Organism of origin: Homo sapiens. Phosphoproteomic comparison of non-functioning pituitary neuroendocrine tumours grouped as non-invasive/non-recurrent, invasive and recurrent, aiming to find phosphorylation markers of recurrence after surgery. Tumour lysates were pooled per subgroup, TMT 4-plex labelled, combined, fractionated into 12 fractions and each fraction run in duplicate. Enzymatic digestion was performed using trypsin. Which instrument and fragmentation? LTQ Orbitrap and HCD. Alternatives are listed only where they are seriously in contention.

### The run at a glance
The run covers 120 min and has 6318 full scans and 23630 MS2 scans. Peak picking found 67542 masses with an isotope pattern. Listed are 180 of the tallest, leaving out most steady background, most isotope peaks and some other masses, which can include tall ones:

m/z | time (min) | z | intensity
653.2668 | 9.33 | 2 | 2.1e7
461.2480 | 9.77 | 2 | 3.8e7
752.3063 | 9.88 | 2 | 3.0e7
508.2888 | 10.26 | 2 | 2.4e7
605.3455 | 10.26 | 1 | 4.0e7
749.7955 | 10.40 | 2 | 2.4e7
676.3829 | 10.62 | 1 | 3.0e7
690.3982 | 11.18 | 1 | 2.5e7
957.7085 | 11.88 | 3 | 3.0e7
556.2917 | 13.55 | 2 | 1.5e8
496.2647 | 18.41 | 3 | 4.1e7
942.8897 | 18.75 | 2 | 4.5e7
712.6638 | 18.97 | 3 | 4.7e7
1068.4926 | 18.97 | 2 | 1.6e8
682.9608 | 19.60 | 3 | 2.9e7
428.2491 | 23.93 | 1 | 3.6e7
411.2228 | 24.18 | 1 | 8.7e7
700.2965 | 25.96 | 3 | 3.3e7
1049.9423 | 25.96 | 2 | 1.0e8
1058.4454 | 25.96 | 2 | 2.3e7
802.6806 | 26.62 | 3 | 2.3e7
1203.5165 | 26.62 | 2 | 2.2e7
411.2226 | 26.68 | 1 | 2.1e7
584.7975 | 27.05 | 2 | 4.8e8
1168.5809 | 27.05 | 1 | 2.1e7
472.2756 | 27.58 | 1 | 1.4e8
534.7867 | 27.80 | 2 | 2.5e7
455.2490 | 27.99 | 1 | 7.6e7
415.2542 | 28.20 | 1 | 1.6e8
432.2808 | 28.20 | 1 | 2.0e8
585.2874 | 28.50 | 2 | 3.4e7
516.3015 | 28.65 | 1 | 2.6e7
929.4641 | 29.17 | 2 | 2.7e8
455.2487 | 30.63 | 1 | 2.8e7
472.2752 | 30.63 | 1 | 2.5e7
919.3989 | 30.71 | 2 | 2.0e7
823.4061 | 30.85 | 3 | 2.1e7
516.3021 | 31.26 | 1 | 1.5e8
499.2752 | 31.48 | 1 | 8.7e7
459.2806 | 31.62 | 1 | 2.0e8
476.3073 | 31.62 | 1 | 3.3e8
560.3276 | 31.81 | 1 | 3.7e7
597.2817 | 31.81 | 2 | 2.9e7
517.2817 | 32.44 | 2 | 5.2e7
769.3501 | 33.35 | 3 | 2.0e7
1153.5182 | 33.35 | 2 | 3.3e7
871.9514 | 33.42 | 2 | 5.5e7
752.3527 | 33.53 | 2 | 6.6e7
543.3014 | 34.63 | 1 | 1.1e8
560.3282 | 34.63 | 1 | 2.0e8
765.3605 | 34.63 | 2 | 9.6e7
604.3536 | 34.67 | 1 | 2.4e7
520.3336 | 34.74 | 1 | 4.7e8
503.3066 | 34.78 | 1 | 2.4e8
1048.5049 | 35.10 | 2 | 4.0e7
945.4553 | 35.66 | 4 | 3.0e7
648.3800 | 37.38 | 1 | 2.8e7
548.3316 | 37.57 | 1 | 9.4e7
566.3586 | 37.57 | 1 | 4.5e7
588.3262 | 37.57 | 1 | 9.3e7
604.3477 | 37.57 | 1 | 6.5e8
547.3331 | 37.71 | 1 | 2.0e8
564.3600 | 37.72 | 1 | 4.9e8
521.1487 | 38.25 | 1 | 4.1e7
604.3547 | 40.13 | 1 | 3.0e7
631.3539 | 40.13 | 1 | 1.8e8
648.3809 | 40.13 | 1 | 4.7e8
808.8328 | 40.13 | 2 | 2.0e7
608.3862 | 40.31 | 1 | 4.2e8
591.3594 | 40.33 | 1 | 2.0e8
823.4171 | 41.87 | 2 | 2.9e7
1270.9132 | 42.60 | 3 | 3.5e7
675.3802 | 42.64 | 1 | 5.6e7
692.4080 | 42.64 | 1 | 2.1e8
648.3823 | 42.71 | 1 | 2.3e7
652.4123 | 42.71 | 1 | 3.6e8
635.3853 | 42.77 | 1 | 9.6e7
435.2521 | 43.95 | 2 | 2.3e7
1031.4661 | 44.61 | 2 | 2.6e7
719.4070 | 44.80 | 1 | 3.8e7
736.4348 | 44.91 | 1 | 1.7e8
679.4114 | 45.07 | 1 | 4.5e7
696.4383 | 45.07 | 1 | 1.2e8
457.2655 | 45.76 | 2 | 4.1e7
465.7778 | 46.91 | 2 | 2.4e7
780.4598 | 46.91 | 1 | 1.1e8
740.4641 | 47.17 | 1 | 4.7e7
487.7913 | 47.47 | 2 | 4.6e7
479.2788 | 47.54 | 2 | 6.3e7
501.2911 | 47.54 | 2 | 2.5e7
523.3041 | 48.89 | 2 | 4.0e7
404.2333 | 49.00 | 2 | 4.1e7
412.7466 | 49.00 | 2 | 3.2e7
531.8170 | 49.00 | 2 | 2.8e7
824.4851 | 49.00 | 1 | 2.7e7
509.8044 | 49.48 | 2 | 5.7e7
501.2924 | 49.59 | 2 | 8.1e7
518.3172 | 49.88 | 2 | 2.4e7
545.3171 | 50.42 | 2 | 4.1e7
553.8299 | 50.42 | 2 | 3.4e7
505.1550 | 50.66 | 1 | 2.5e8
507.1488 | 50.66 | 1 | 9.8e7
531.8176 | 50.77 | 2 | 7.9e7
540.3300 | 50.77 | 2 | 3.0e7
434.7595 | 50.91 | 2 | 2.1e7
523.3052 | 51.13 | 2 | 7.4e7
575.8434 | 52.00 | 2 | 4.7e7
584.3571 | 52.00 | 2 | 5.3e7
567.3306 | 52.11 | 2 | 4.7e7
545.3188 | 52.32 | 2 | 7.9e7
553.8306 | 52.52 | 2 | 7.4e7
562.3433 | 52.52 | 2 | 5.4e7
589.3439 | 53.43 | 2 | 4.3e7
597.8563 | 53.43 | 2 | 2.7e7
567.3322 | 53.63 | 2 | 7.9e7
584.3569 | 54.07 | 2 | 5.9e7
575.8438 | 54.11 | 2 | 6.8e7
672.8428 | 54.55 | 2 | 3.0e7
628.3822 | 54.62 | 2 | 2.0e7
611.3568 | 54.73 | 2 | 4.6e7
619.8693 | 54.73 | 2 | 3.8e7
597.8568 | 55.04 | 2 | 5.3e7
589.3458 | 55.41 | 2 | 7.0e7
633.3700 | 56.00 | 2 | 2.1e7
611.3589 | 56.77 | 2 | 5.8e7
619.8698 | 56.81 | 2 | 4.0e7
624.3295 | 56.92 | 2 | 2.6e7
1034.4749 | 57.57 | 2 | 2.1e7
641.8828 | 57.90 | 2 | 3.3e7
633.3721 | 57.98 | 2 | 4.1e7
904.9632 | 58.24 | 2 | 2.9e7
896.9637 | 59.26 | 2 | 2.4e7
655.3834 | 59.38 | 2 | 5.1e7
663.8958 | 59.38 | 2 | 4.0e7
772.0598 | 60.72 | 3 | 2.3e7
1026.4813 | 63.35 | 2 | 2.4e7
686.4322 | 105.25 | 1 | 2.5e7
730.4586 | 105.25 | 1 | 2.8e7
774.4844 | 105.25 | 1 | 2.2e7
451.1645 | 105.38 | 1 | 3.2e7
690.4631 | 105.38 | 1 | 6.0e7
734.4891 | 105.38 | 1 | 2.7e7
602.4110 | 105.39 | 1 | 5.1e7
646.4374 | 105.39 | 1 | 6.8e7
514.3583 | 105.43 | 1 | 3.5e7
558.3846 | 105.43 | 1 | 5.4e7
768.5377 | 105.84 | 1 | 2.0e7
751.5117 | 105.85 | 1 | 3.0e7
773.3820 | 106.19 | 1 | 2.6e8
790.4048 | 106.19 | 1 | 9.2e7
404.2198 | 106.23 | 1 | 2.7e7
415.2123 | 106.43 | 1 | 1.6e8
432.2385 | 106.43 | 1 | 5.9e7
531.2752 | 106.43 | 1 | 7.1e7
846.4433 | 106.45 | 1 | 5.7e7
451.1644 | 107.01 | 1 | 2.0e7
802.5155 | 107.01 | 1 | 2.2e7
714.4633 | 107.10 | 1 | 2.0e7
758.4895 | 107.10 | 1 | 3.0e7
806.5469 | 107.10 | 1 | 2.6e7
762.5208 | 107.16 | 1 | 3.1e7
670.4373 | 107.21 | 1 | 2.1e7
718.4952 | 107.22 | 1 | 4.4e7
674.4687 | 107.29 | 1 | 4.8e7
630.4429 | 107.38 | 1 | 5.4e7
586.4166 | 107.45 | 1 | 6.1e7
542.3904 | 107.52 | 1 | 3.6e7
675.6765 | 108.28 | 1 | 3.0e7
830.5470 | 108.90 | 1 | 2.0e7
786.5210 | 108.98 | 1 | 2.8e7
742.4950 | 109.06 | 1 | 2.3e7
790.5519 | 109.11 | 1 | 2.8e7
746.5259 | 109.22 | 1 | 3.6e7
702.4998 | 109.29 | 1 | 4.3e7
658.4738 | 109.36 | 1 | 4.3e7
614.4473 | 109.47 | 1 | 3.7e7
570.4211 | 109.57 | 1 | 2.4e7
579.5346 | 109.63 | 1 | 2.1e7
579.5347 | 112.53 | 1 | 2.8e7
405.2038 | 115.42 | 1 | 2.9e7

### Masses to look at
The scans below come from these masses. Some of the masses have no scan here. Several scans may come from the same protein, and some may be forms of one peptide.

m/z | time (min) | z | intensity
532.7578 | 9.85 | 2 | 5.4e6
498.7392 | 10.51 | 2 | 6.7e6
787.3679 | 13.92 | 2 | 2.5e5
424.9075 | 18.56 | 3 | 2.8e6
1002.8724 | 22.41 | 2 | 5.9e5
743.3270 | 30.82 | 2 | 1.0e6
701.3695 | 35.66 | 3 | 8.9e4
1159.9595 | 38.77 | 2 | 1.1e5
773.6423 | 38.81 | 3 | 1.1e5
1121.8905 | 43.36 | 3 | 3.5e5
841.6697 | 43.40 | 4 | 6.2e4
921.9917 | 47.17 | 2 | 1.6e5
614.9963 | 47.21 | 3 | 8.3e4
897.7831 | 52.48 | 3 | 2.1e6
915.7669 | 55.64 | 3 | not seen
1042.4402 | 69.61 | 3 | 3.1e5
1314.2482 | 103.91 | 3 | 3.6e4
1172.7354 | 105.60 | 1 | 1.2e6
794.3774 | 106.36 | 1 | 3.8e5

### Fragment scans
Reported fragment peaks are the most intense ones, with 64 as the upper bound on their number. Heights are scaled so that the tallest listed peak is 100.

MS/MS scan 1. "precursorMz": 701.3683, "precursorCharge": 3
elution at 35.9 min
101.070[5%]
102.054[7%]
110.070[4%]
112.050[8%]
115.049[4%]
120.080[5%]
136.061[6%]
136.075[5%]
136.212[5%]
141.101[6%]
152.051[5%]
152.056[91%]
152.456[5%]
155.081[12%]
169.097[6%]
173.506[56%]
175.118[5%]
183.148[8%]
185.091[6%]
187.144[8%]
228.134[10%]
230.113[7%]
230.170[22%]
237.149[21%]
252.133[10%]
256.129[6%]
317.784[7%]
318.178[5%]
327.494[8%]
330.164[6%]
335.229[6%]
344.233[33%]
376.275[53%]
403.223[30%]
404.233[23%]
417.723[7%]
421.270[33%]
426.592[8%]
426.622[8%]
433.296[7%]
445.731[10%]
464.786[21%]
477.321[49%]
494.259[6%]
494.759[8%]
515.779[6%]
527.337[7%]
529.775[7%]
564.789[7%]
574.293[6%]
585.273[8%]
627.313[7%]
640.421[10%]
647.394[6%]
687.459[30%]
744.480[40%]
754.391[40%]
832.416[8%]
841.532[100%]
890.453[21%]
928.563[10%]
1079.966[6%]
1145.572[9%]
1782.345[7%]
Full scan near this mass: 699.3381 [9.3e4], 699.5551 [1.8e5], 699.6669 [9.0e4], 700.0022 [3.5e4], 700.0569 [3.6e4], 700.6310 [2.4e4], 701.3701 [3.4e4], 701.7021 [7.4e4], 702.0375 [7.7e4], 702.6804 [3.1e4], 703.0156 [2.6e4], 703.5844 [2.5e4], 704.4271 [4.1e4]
Best hit: (tmt)-SSPPSS(ph)PGPASPGPLTK(tmt)
Estimated probability: 0.70
Alternatives: (tmt)-SSPPS(ph)SPGPASPGPLTK(tmt), probability 0.25
Too few site-determining ions to place the modification firmly.
Protein: Cationic amino acid transporter 4 (SLC7A4, O43246)
Labelled peaks under the best match: 376.275 (y1 +K(tmt)); 477.321 (y2 +T); 687.459 (y4 +PL); 344.233 (y4^2); 744.480 (y5 +G); 841.532 (y6 +P); 421.270 (y6^2); 928.563 (y7 +S); 464.786 (y7^2); 404.233 (b2 +(tmt)-SS); 335.229 (y4-18^2); 754.391 (b6-98); 141.101 (PA-28 internal); 155.081 (PG internal); 169.097 (PA internal); 185.091 (SP internal); 252.133 (PGP internal); 256.129 (PAS internal); 230.170 (intact tag)

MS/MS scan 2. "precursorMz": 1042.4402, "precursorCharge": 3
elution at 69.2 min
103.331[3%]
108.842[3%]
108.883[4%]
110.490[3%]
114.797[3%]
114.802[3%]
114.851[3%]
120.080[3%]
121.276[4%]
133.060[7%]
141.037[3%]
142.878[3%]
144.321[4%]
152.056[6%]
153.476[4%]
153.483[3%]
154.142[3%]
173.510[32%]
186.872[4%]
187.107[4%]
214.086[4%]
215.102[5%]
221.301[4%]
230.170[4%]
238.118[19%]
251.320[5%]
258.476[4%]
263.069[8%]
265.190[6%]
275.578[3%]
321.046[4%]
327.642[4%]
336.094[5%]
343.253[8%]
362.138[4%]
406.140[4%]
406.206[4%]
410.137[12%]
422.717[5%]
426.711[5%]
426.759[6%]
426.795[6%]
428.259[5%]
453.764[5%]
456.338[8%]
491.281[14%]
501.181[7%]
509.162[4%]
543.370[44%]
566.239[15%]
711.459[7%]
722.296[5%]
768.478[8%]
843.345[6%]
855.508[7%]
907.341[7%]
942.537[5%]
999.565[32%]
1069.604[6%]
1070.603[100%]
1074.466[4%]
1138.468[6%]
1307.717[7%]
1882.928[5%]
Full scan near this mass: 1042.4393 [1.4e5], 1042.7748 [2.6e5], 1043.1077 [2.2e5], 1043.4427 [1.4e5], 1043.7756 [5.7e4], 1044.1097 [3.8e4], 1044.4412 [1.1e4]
Best hit: (tmt)-LLSPAGSSGAPAS(ph)PAC(cam)SS(ph)PPSSEFM(ox)DVN
Estimated probability: 0.65
Alternatives: (tmt)-LLSPAGSSGAPAS(ph)PAC(cam)S(ph)SPPSSEFM(ox)DVN, probability 0.10; (tmt)-LLSPAGSSGAPASPAC(cam)S(ph)S(ph)PPSSEFM(ox)DVN, probability 0.05
Too few site-determining ions to place the modification firmly.
Protein: Ubiquitin carboxyl-terminal hydrolase 11 (USP11, P51784)
Labelled peaks under the best match: 133.060 (y1 +N); 1138.468 (y10); 343.253 (b1 +(tmt)-L); 456.338 (b2 +L); 543.370 (b3 +S); 711.459 (b5 +PA); 768.478 (b6 +G); 855.508 (b7 +S); 942.537 (b8 +S); 999.565 (b9 +G); 1070.603 (b10 +A); 215.102 (y2-17); 1074.466 (y10-64); 1307.717 (b13-98); 263.069 (M(ox)D internal); 336.094 (PAS(ph) internal); 362.138 (M(ox)DV internal); 410.137 (FM(ox)D internal); 120.080 (immonium F); 230.170 (intact tag)

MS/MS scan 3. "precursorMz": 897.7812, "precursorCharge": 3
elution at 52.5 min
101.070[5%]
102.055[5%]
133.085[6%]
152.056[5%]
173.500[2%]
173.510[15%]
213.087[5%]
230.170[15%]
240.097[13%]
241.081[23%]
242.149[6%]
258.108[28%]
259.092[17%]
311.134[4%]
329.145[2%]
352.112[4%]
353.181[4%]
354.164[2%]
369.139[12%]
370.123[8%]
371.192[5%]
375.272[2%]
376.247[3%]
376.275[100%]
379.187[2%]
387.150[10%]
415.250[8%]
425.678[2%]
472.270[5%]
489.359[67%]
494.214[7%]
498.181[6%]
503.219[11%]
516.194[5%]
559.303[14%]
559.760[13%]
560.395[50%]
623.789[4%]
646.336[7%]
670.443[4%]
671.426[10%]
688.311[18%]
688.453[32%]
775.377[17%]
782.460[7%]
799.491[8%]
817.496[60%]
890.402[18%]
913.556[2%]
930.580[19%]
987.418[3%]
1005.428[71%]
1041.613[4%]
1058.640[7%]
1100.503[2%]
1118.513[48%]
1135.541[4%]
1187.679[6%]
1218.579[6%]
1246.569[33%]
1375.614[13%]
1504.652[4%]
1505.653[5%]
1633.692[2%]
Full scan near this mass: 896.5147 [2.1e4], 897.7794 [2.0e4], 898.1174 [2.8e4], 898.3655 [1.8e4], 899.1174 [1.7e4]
Best hit: (tmt)-GQGSSEDDLQEEEQIEQAIK(tmt)
Estimated probability: 0.99
Protein: Secretogranin-2 (SCG2, P13521)
Labelled peaks: 376.275 (y1 +K(tmt)); 489.359 (y2 +I); 560.395 (y3 +A); 688.453 (y4 +Q); 817.496 (y5 +E); 930.580 (y6 +I); 1058.640 (y7 +Q); 1187.679 (y8 +E); 415.250 (b2 +(tmt)-GQ); 472.270 (b3 +G); 559.303 (b4 +S); 646.336 (b5 +S); 775.377 (b6 +E); 890.402 (b7 +D); 1005.428 (b8 +D); 1118.513 (b9 +L); 1246.569 (b10 +Q); 1375.614 (b11 +E); 1504.652 (b12 +E); 1633.692 (b13 +E); 670.443 (y4-18); 671.426 (y4-17); 799.491 (y5-18); 913.556 (y6-17); 1041.613 (y7-17); 987.418 (b8-18); 1100.503 (b9-18); 1218.579 (a10); 240.097 (QE-18 internal); 241.081 (EE-18 internal); 242.149 (LQ internal); 258.108 (QE internal); 259.092 (EE internal); 311.134 (EQA-18 internal); 329.145 (EQA internal); 353.181 (LQE-18 internal); 369.139 (QEE-18 internal); 371.192 (LQE internal); 387.150 (QEE internal); 516.194 (QEEE internal); 101.070 (immonium Q); 102.055 (immonium E); 230.170 (intact tag); 1505.653 (b12 13C)

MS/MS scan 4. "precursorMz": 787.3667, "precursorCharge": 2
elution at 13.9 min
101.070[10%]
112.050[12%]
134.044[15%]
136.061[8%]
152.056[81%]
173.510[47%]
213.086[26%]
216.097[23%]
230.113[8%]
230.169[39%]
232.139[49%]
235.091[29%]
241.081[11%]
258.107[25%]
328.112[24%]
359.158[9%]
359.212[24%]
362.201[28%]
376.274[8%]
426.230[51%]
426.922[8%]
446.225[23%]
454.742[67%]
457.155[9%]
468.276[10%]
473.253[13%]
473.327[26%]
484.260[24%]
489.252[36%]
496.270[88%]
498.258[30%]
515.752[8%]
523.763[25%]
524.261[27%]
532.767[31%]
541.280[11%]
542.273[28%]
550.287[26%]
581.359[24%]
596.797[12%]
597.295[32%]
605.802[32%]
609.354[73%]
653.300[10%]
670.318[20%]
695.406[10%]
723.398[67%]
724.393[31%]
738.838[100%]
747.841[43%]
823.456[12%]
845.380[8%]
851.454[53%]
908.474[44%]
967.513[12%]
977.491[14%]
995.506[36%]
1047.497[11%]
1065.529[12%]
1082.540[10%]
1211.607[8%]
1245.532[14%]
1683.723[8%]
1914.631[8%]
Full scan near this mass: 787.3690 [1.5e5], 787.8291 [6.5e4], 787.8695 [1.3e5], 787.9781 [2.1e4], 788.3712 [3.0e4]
Best hit: (tmt)-EHLNQGSSQETD
Estimated probability: 0.99
Protein: Secretogranin-2 (SCG2, P13521)
Labelled peaks: 134.044 (y1 +D); 235.091 (y2 +T); 359.212 (b1 +(tmt)-E); 496.270 (b2 +H); 609.354 (b3 +L); 723.398 (b4 +N); 851.454 (b5 +Q); 908.474 (b6 +G); 454.742 (b6^2); 995.506 (b7 +S); 498.258 (b7^2); 1082.540 (b8 +S); 605.802 (b9^2 +Q); 670.318 (b10^2 +E); 446.225 (b6-17^2); 977.491 (b7-18); 489.252 (b7-18^2); 532.767 (b8-18^2); 596.797 (b9-18^2); 597.295 (b9-17^2); 468.276 (a2); 581.359 (a3); 695.406 (a4); 823.456 (a5); 967.513 (a7); 216.097 (SQ internal); 230.113 (QE-28 internal); 258.107 (QE internal); 359.158 (QET internal); 101.070 (immonium Q); 230.169 (intact tag)

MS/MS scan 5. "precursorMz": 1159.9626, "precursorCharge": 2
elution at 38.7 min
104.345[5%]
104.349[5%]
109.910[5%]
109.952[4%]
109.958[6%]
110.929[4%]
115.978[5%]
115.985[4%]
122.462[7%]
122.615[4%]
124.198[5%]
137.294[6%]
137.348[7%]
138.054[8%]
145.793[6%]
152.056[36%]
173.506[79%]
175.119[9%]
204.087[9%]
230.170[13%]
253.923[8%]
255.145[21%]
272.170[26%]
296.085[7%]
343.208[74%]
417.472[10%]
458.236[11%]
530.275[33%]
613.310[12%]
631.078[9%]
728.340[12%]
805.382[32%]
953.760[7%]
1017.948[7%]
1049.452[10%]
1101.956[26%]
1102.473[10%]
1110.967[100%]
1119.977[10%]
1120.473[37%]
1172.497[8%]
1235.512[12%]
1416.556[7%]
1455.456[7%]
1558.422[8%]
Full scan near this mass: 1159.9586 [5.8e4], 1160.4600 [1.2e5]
Best hit: (tmt)-GAGDT(ph)DEEGEEDAFEDAPR
Estimated probability: 0.99
Protein: Formin-2 (FMN2, Q9NZ56)
Labelled peaks: 175.119 (y1 +R); 272.170 (y2 +P); 343.208 (y3 +A); 458.236 (y4 +D); 805.382 (y7 +AFE); 1049.452 (y9 +ED); 1235.512 (y11 +GE); 530.275 (b4); 255.145 (y2-17); 613.310 (b5-98); 728.340 (b6-98); 1172.497 (b10-98); 1416.556 (b12-98); 1110.967 (precursor-98^2); 230.170 (intact tag)

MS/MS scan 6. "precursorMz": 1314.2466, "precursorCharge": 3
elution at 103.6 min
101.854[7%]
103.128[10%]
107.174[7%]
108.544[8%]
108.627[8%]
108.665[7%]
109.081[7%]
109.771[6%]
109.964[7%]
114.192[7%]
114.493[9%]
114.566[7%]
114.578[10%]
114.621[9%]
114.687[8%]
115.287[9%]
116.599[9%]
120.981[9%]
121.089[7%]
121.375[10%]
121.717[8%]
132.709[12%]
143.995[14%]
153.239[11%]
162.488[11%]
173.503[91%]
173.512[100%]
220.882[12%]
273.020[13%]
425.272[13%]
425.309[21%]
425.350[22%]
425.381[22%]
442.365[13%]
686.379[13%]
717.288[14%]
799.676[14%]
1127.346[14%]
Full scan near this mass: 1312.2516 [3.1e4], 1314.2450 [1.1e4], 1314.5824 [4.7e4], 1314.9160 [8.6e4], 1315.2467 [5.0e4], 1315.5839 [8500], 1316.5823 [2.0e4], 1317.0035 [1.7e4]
Best hit: no peptide assigned

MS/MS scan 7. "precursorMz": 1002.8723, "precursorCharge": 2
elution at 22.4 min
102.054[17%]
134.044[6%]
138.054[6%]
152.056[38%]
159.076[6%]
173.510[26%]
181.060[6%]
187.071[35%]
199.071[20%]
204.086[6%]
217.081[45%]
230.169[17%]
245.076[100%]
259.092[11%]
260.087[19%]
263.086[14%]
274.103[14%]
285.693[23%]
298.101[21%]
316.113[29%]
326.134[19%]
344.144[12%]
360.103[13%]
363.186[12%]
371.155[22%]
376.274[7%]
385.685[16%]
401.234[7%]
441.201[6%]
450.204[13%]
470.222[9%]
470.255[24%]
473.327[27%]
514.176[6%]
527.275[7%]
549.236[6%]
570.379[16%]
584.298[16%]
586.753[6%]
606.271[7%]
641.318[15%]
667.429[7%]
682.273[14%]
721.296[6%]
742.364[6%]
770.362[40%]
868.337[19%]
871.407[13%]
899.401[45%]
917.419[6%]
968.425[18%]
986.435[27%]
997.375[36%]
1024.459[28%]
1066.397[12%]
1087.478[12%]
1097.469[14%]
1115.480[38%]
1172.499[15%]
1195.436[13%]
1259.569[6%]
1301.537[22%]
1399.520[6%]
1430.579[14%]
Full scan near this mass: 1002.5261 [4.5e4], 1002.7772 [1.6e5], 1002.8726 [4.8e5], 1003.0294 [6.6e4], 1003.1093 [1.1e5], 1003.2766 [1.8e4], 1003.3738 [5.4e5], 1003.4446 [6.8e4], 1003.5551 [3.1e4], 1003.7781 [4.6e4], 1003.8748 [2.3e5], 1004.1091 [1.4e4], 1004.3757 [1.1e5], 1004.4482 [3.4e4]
Best hit: (tmt)-GGGS(ph)GGGEESEGEEVDED
Estimated probability: 0.99
Protein: Transcriptional regulator protein Pur-beta (PURB, Q96QR8)
Labelled peaks: 134.044 (y1 +D); 263.086 (y2 +E); 401.234 (b3 +(tmt)-GGG); 682.273 (b6 +S(ph)GG); 868.337 (b8 +GE); 997.375 (b9 +E); 1399.520 (b13); 245.076 (y2-18); 360.103 (y3-18); 470.255 (b4-98); 527.275 (b5-98); 584.298 (b6-98); 641.318 (b7-98); 721.296 (b7-18); 770.362 (b8-98); 899.401 (b9-98); 986.435 (b10-98); 1066.397 (b10-18); 1115.480 (b11-98); 1195.436 (b11-18); 1172.499 (b12-98); 1301.537 (b13-98); 1430.579 (b14-98); 159.076 (GE-28 internal); 187.071 (GE internal); 199.071 (ES-18 internal); 217.081 (ES internal); 259.092 (EE internal); 274.103 (SEG internal); 298.101 (GEE-18 internal); 316.113 (GEE internal); 326.134 (EVD-18 internal); 344.144 (EVD internal); 102.054 (immonium E); 230.169 (intact tag)

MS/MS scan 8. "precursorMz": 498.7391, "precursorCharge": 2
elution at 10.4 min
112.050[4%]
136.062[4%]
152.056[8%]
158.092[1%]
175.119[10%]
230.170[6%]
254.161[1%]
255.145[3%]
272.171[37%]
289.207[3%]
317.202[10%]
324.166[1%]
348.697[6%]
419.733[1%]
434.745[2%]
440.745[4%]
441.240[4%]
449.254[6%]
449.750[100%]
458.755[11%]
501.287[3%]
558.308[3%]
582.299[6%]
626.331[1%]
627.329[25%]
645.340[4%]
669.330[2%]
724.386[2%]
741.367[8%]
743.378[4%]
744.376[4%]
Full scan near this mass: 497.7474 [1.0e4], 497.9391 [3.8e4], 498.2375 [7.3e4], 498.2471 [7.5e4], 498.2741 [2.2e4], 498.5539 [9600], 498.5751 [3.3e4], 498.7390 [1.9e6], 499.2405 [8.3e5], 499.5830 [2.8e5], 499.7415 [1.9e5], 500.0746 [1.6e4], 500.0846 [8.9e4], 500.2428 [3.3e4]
Best hit: (tmt)-SPSGS(ph)PR
Estimated probability: 0.99
Protein: Serine/arginine-rich splicing factor 7 (SRSF7, Q16629)
Labelled peaks: 175.119 (y1 +R); 272.171 (y2 +P); 317.202 (b1 +(tmt)-S); 501.287 (b3 +PS); 558.308 (b4 +G); 158.092 (y1-17); 254.161 (y2-18); 255.145 (y2-17); 582.299 (y6-98); 627.329 (b5-98); 724.386 (b6-98); 289.207 (a1); 449.750 (precursor-98^2); 230.170 (intact tag)

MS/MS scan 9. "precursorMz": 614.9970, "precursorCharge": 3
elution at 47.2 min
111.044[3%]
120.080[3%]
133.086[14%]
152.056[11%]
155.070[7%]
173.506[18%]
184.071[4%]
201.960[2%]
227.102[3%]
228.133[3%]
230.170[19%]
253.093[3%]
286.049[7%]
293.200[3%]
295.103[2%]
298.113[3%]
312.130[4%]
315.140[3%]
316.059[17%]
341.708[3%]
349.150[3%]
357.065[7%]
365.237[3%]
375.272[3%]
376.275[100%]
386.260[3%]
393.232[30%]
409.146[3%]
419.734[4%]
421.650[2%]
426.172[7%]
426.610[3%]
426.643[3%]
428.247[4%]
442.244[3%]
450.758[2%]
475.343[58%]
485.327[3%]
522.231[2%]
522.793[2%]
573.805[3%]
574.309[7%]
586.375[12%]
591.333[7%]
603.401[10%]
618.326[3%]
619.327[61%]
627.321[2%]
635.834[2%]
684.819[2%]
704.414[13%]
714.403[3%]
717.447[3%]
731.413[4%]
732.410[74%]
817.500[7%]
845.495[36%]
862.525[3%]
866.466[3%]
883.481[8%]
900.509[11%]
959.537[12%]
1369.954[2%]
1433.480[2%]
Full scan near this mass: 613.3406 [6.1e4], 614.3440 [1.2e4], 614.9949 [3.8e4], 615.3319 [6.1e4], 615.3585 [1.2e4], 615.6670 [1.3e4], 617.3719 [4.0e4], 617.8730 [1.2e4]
Best hit: (tmt)-YPEIINS(ph)NQVK(tmt)
Estimated probability: 0.99
Protein: Secretogranin-2 (SCG2, P13521)
Labelled peaks: 376.275 (y1 +K(tmt)); 475.343 (y2 +V); 603.401 (y3 +Q); 717.447 (y4 +N); 393.232 (b1 +(tmt)-Y); 619.327 (b3 +PE); 732.410 (b4 +I); 845.495 (b5 +I); 959.537 (b6 +N); 586.375 (y3-17); 900.509 (y6-98); 450.758 (y6-98^2); 714.403 (b4-18); 365.237 (a1); 591.333 (a3); 704.414 (a4); 817.500 (a5); 227.102 (PE internal); 228.133 (IN internal); 230.170 (intact tag)

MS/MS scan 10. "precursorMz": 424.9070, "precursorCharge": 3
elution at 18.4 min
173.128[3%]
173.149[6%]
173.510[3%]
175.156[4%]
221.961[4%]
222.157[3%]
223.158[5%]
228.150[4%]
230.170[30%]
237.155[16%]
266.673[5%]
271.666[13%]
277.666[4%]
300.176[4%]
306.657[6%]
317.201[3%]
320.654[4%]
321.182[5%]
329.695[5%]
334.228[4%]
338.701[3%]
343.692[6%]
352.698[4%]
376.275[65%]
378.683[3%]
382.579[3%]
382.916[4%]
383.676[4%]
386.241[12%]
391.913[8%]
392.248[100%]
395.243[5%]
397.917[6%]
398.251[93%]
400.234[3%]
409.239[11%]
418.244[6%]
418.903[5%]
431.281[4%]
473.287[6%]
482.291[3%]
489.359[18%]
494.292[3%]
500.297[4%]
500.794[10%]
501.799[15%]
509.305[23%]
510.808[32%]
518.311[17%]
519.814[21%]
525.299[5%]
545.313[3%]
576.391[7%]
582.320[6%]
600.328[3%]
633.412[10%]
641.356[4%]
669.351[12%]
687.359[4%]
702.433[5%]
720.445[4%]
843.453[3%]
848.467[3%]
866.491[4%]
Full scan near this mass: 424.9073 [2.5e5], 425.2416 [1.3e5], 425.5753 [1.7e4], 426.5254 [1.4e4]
Best hit: (tmt)-SRS(ph)GSIK(tmt)
Estimated probability: 0.70
Alternatives: (tmt)-S(ph)RSGSIK(tmt), probability 0.30
Too few site-determining ions to place the modification firmly.
Protein: Serine/arginine-rich splicing factor 7 (SRSF7, Q16629)
Labelled peaks under the best match: 376.275 (y1 +K(tmt)); 489.359 (y2 +I); 576.391 (y3 +S); 633.412 (y4 +G); 317.201 (b1 +(tmt)-S); 237.155 (b2^2 +R); 320.654 (b3^2 +S(ph)); 702.433 (y5-98); 228.150 (b2-18^2); 271.666 (b3-98^2); 300.176 (b4-98^2); 343.692 (b5-98^2); 383.676 (b5-18^2); 400.234 (b6-98^2); 392.248 (precursor-98^3); 418.903 (precursor-18^3); 230.170 (intact tag)

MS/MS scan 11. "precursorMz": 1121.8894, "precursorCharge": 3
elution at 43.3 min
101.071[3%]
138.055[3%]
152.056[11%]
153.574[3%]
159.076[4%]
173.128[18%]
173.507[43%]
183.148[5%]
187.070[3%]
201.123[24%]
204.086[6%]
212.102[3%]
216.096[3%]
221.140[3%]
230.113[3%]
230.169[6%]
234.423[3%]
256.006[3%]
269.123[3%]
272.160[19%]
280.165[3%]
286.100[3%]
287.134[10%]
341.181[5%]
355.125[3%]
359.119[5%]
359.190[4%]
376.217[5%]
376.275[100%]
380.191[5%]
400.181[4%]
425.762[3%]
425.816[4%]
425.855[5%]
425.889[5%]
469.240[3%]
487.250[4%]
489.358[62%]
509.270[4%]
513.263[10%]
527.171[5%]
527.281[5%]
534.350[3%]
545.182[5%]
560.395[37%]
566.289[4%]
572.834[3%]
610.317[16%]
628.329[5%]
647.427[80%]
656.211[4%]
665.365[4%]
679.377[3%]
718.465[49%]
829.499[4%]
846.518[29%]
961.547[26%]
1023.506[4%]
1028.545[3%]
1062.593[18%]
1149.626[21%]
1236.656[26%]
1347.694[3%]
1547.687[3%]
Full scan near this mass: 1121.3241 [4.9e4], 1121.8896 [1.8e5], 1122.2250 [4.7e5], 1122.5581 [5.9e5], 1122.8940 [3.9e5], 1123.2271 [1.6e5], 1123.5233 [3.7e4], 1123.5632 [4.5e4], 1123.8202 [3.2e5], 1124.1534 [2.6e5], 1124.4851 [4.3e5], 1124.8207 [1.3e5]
Best hit: TVASQPISTQTLVEGENDEQSSTDQASAIK(tmt)
Estimated probability: 0.90
Protein: E3 ubiquitin-protein ligase UBR4 (UBR4, Q5T4S7)
Labelled peaks: 376.275 (y1 +K(tmt)); 489.358 (y2 +I); 560.395 (y3 +A); 647.427 (y4 +S); 718.465 (y5 +A); 846.518 (y6 +Q); 961.547 (y7 +D); 1062.593 (y8 +T); 1149.626 (y9 +S); 1236.656 (y10 +S); 201.123 (b2 +TV); 272.160 (b3 +A); 359.190 (b4 +S); 487.250 (b5 +Q); 829.499 (y6-17); 610.317 (y10-17^2); 1347.694 (y11-17); 341.181 (b4-18); 469.240 (b5-18); 566.289 (b6-18); 679.377 (b7-18); 173.128 (a2); 159.076 (AS internal); 187.070 (EG internal); 212.102 (TQ-18 internal); 216.096 (SQ internal); 230.113 (TQ internal); 269.123 (ASQ-18 internal); 287.134 (ASQ internal); 359.119 (END internal); 527.281 (PISTQ internal); 628.329 (PISTQT internal); 101.071 (immonium Q); 230.169 (intact tag)

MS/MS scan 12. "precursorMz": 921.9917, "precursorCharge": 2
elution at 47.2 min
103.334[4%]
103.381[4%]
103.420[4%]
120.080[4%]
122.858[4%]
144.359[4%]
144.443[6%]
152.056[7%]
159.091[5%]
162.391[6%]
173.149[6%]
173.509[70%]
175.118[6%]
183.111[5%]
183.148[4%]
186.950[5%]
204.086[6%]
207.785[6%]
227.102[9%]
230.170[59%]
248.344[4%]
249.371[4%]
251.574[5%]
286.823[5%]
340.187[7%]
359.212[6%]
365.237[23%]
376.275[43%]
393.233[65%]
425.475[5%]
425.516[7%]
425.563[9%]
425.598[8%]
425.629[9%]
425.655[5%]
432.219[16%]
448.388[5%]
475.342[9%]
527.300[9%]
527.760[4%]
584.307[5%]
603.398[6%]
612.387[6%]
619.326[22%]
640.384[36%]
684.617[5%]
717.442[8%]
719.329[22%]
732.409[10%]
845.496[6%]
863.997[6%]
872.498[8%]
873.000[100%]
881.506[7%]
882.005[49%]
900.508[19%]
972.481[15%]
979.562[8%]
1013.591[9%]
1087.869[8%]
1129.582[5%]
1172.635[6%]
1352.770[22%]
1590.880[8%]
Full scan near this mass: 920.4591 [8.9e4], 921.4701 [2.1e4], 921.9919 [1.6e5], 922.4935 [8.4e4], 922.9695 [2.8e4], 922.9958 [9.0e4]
The same neutral mass as scan 9, at another charge and at about the same time. The peaks in common include that scan's b1, b3, b4, b5, y1, y2, y3 and y4.
Best hit: (tmt)-YPEIINS(ph)NQVK(tmt)
Estimated probability: 0.99
Protein: Secretogranin-2 (SCG2, P13521)
Labelled peaks: 376.275 (y1 +K(tmt)); 475.342 (y2 +V); 603.398 (y3 +Q); 717.442 (y4 +N); 393.233 (b1 +(tmt)-Y); 619.326 (b3 +PE); 732.409 (b4 +I); 845.496 (b5 +I); 900.508 (y6-98); 1013.591 (y7-98); 1352.770 (y10-98); 365.237 (a1); 873.000 (precursor-98^2); 340.187 (PEI internal); 230.170 (intact tag)

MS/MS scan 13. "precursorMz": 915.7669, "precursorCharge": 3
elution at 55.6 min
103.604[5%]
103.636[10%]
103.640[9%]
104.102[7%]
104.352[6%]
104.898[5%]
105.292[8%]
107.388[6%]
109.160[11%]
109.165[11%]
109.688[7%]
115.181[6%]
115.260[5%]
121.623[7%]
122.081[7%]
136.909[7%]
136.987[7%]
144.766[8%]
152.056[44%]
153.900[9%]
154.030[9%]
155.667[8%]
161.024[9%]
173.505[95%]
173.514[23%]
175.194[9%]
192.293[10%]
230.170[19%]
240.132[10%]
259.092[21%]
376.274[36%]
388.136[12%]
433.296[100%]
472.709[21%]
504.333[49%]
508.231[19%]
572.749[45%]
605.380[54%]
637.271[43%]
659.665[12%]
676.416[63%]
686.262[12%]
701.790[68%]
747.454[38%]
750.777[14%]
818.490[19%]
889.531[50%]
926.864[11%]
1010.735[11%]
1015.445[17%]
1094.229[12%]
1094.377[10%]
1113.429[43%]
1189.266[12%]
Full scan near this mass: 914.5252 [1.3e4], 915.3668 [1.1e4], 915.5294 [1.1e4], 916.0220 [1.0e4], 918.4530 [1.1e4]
Best hit: (tmt)-GDSEEAS(ph)GAEEEVGTVAAAATAGK(tmt)
Estimated probability: 0.60
Alternatives: (tmt)-GDS(ph)EEASGAEEEVGTVAAAATAGK(tmt), probability 0.30
Too few site-determining ions to place the modification firmly.
Protein: Sal-like protein 2 (SALL2, Q9Y467)
Labelled peaks under the best match: 376.274 (y1 +K(tmt)); 433.296 (y2 +G); 504.333 (y3 +A); 605.380 (y4 +T); 676.416 (y5 +A); 747.454 (y6 +A); 818.490 (y7 +A); 889.531 (y8 +A); 1113.429 (b9); 1015.445 (b9-98); 259.092 (EE internal); 388.136 (EEE internal); 230.170 (intact tag)

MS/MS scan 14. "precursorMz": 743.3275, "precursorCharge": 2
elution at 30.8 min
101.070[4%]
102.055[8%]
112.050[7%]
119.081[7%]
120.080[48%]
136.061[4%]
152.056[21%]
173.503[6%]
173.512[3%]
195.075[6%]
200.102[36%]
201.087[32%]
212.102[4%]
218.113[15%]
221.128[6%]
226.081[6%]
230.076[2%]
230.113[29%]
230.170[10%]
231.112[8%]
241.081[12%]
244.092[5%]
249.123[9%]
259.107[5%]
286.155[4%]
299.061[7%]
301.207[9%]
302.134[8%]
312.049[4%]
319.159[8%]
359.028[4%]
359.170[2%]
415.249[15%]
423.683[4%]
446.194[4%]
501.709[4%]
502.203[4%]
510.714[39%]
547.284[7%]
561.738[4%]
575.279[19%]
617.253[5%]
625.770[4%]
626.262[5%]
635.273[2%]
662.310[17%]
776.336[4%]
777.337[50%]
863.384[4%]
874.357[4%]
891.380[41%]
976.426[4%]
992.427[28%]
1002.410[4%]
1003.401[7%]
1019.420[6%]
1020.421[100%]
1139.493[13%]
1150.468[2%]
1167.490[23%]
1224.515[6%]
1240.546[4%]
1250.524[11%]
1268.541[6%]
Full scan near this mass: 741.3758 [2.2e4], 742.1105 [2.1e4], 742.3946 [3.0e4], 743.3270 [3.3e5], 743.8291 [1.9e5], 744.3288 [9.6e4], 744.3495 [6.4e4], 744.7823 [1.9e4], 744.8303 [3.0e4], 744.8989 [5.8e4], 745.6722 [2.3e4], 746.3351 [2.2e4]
Best hit: (tmt)-ANC(cam)SDNEFTQA
Estimated probability: 0.99
Protein: MICOS complex subunit MIC60 (IMMT, Q16891)
Labelled peaks: 218.113 (y2 +QA); 319.159 (y3 +T); 301.207 (b1 +(tmt)-A); 415.249 (b2 +N); 575.279 (b3 +C(cam)); 662.310 (b4 +S); 777.337 (b5 +D); 891.380 (b6 +N); 1020.421 (b7 +E); 1167.490 (b8 +F); 1268.541 (b9 +T); 200.102 (y2-18); 201.087 (y2-17); 302.134 (y3-17); 874.357 (b6-17); 1002.410 (b7-18); 1003.401 (b7-17); 1150.468 (b8-17); 1250.524 (b9-18); 547.284 (a3); 863.384 (a6); 992.427 (a7); 1139.493 (a8); 1240.546 (a9); 212.102 (TQ-18 internal); 221.128 (FT-28 internal); 226.081 (NE-18 internal); 230.076 (DN internal); 230.113 (TQ internal); 231.112 (FT-18 internal); 244.092 (NE internal); 249.123 (FT internal); 101.070 (immonium Q); 102.055 (immonium E); 120.080 (immonium F); 230.170 (intact tag)

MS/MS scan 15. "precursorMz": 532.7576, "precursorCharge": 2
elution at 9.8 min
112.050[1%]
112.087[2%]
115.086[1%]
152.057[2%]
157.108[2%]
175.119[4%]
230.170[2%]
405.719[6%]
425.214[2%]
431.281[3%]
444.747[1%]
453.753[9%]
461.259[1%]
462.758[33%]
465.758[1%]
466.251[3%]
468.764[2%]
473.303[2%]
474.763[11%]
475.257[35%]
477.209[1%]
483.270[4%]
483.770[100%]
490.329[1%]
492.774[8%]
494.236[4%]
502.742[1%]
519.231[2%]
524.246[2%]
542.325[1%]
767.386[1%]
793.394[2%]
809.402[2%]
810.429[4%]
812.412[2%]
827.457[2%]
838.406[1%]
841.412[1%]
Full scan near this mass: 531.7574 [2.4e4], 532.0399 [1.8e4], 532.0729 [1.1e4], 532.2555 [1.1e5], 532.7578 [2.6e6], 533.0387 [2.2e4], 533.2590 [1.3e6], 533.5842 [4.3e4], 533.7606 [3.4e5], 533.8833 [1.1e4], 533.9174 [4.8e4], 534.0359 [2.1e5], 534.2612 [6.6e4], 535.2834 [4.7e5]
Best hit: unassigned

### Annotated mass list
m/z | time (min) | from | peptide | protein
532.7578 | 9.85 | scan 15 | unknown | -
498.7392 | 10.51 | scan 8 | (tmt)-SPSGS(ph)PR | SRSF7
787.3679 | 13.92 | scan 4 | (tmt)-EHLNQGSSQETD | SCG2
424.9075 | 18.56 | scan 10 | (tmt)-SRS(ph)GSIK(tmt) (site uncertain) | SRSF7
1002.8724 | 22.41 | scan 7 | (tmt)-GGGS(ph)GGGEESEGEEVDED | PURB
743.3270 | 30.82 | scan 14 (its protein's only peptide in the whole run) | (tmt)-ANC(cam)SDNEFTQA | IMMT (rests on one peptide)
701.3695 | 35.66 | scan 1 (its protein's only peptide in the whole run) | (tmt)-SSPPSS(ph)PGPASPGPLTK(tmt) (site uncertain) | SLC7A4 (rests on one peptide)
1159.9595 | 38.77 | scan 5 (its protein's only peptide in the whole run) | (tmt)-GAGDT(ph)DEEGEEDAFEDAPR | FMN2 (rests on one peptide)
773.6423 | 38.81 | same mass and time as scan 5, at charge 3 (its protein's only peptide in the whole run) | (tmt)-GAGDT(ph)DEEGEEDAFEDAPR | FMN2 (rests on one peptide)
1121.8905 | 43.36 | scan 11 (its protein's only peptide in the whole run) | TVASQPISTQTLVEGENDEQSSTDQASAIK(tmt) | UBR4 (rests on one peptide)
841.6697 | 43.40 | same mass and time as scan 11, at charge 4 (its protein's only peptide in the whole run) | TVASQPISTQTLVEGENDEQSSTDQASAIK(tmt) | UBR4 (rests on one peptide)
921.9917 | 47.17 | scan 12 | (tmt)-YPEIINS(ph)NQVK(tmt) | SCG2
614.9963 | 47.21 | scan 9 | (tmt)-YPEIINS(ph)NQVK(tmt) | SCG2
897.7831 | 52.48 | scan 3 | (tmt)-GQGSSEDDLQEEEQIEQAIK(tmt) | SCG2
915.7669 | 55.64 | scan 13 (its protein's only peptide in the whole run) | (tmt)-GDSEEAS(ph)GAEEEVGTVAAAATAGK(tmt) (site uncertain) | SALL2 (rests on one peptide)
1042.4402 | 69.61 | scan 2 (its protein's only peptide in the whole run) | (tmt)-LLSPAGSSGAPAS(ph)PAC(cam)SS(ph)PPSSEFM(ox)DVN (site uncertain) | USP11 (rests on one peptide)
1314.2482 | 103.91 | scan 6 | unknown | -
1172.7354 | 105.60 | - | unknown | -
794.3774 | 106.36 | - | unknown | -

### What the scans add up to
- Scans 3, 4, 9 and 12: 3 peptides of Secretogranin-2 (SCG2, P13521). These scans cover residues 515-525 and 529-560 of its 617 residues.
- Scans 8 and 10: 2 peptides of Serine/arginine-rich splicing factor 7 (SRSF7, Q16629). These scans cover residues 179-185 and 223-229 of its 238 residues.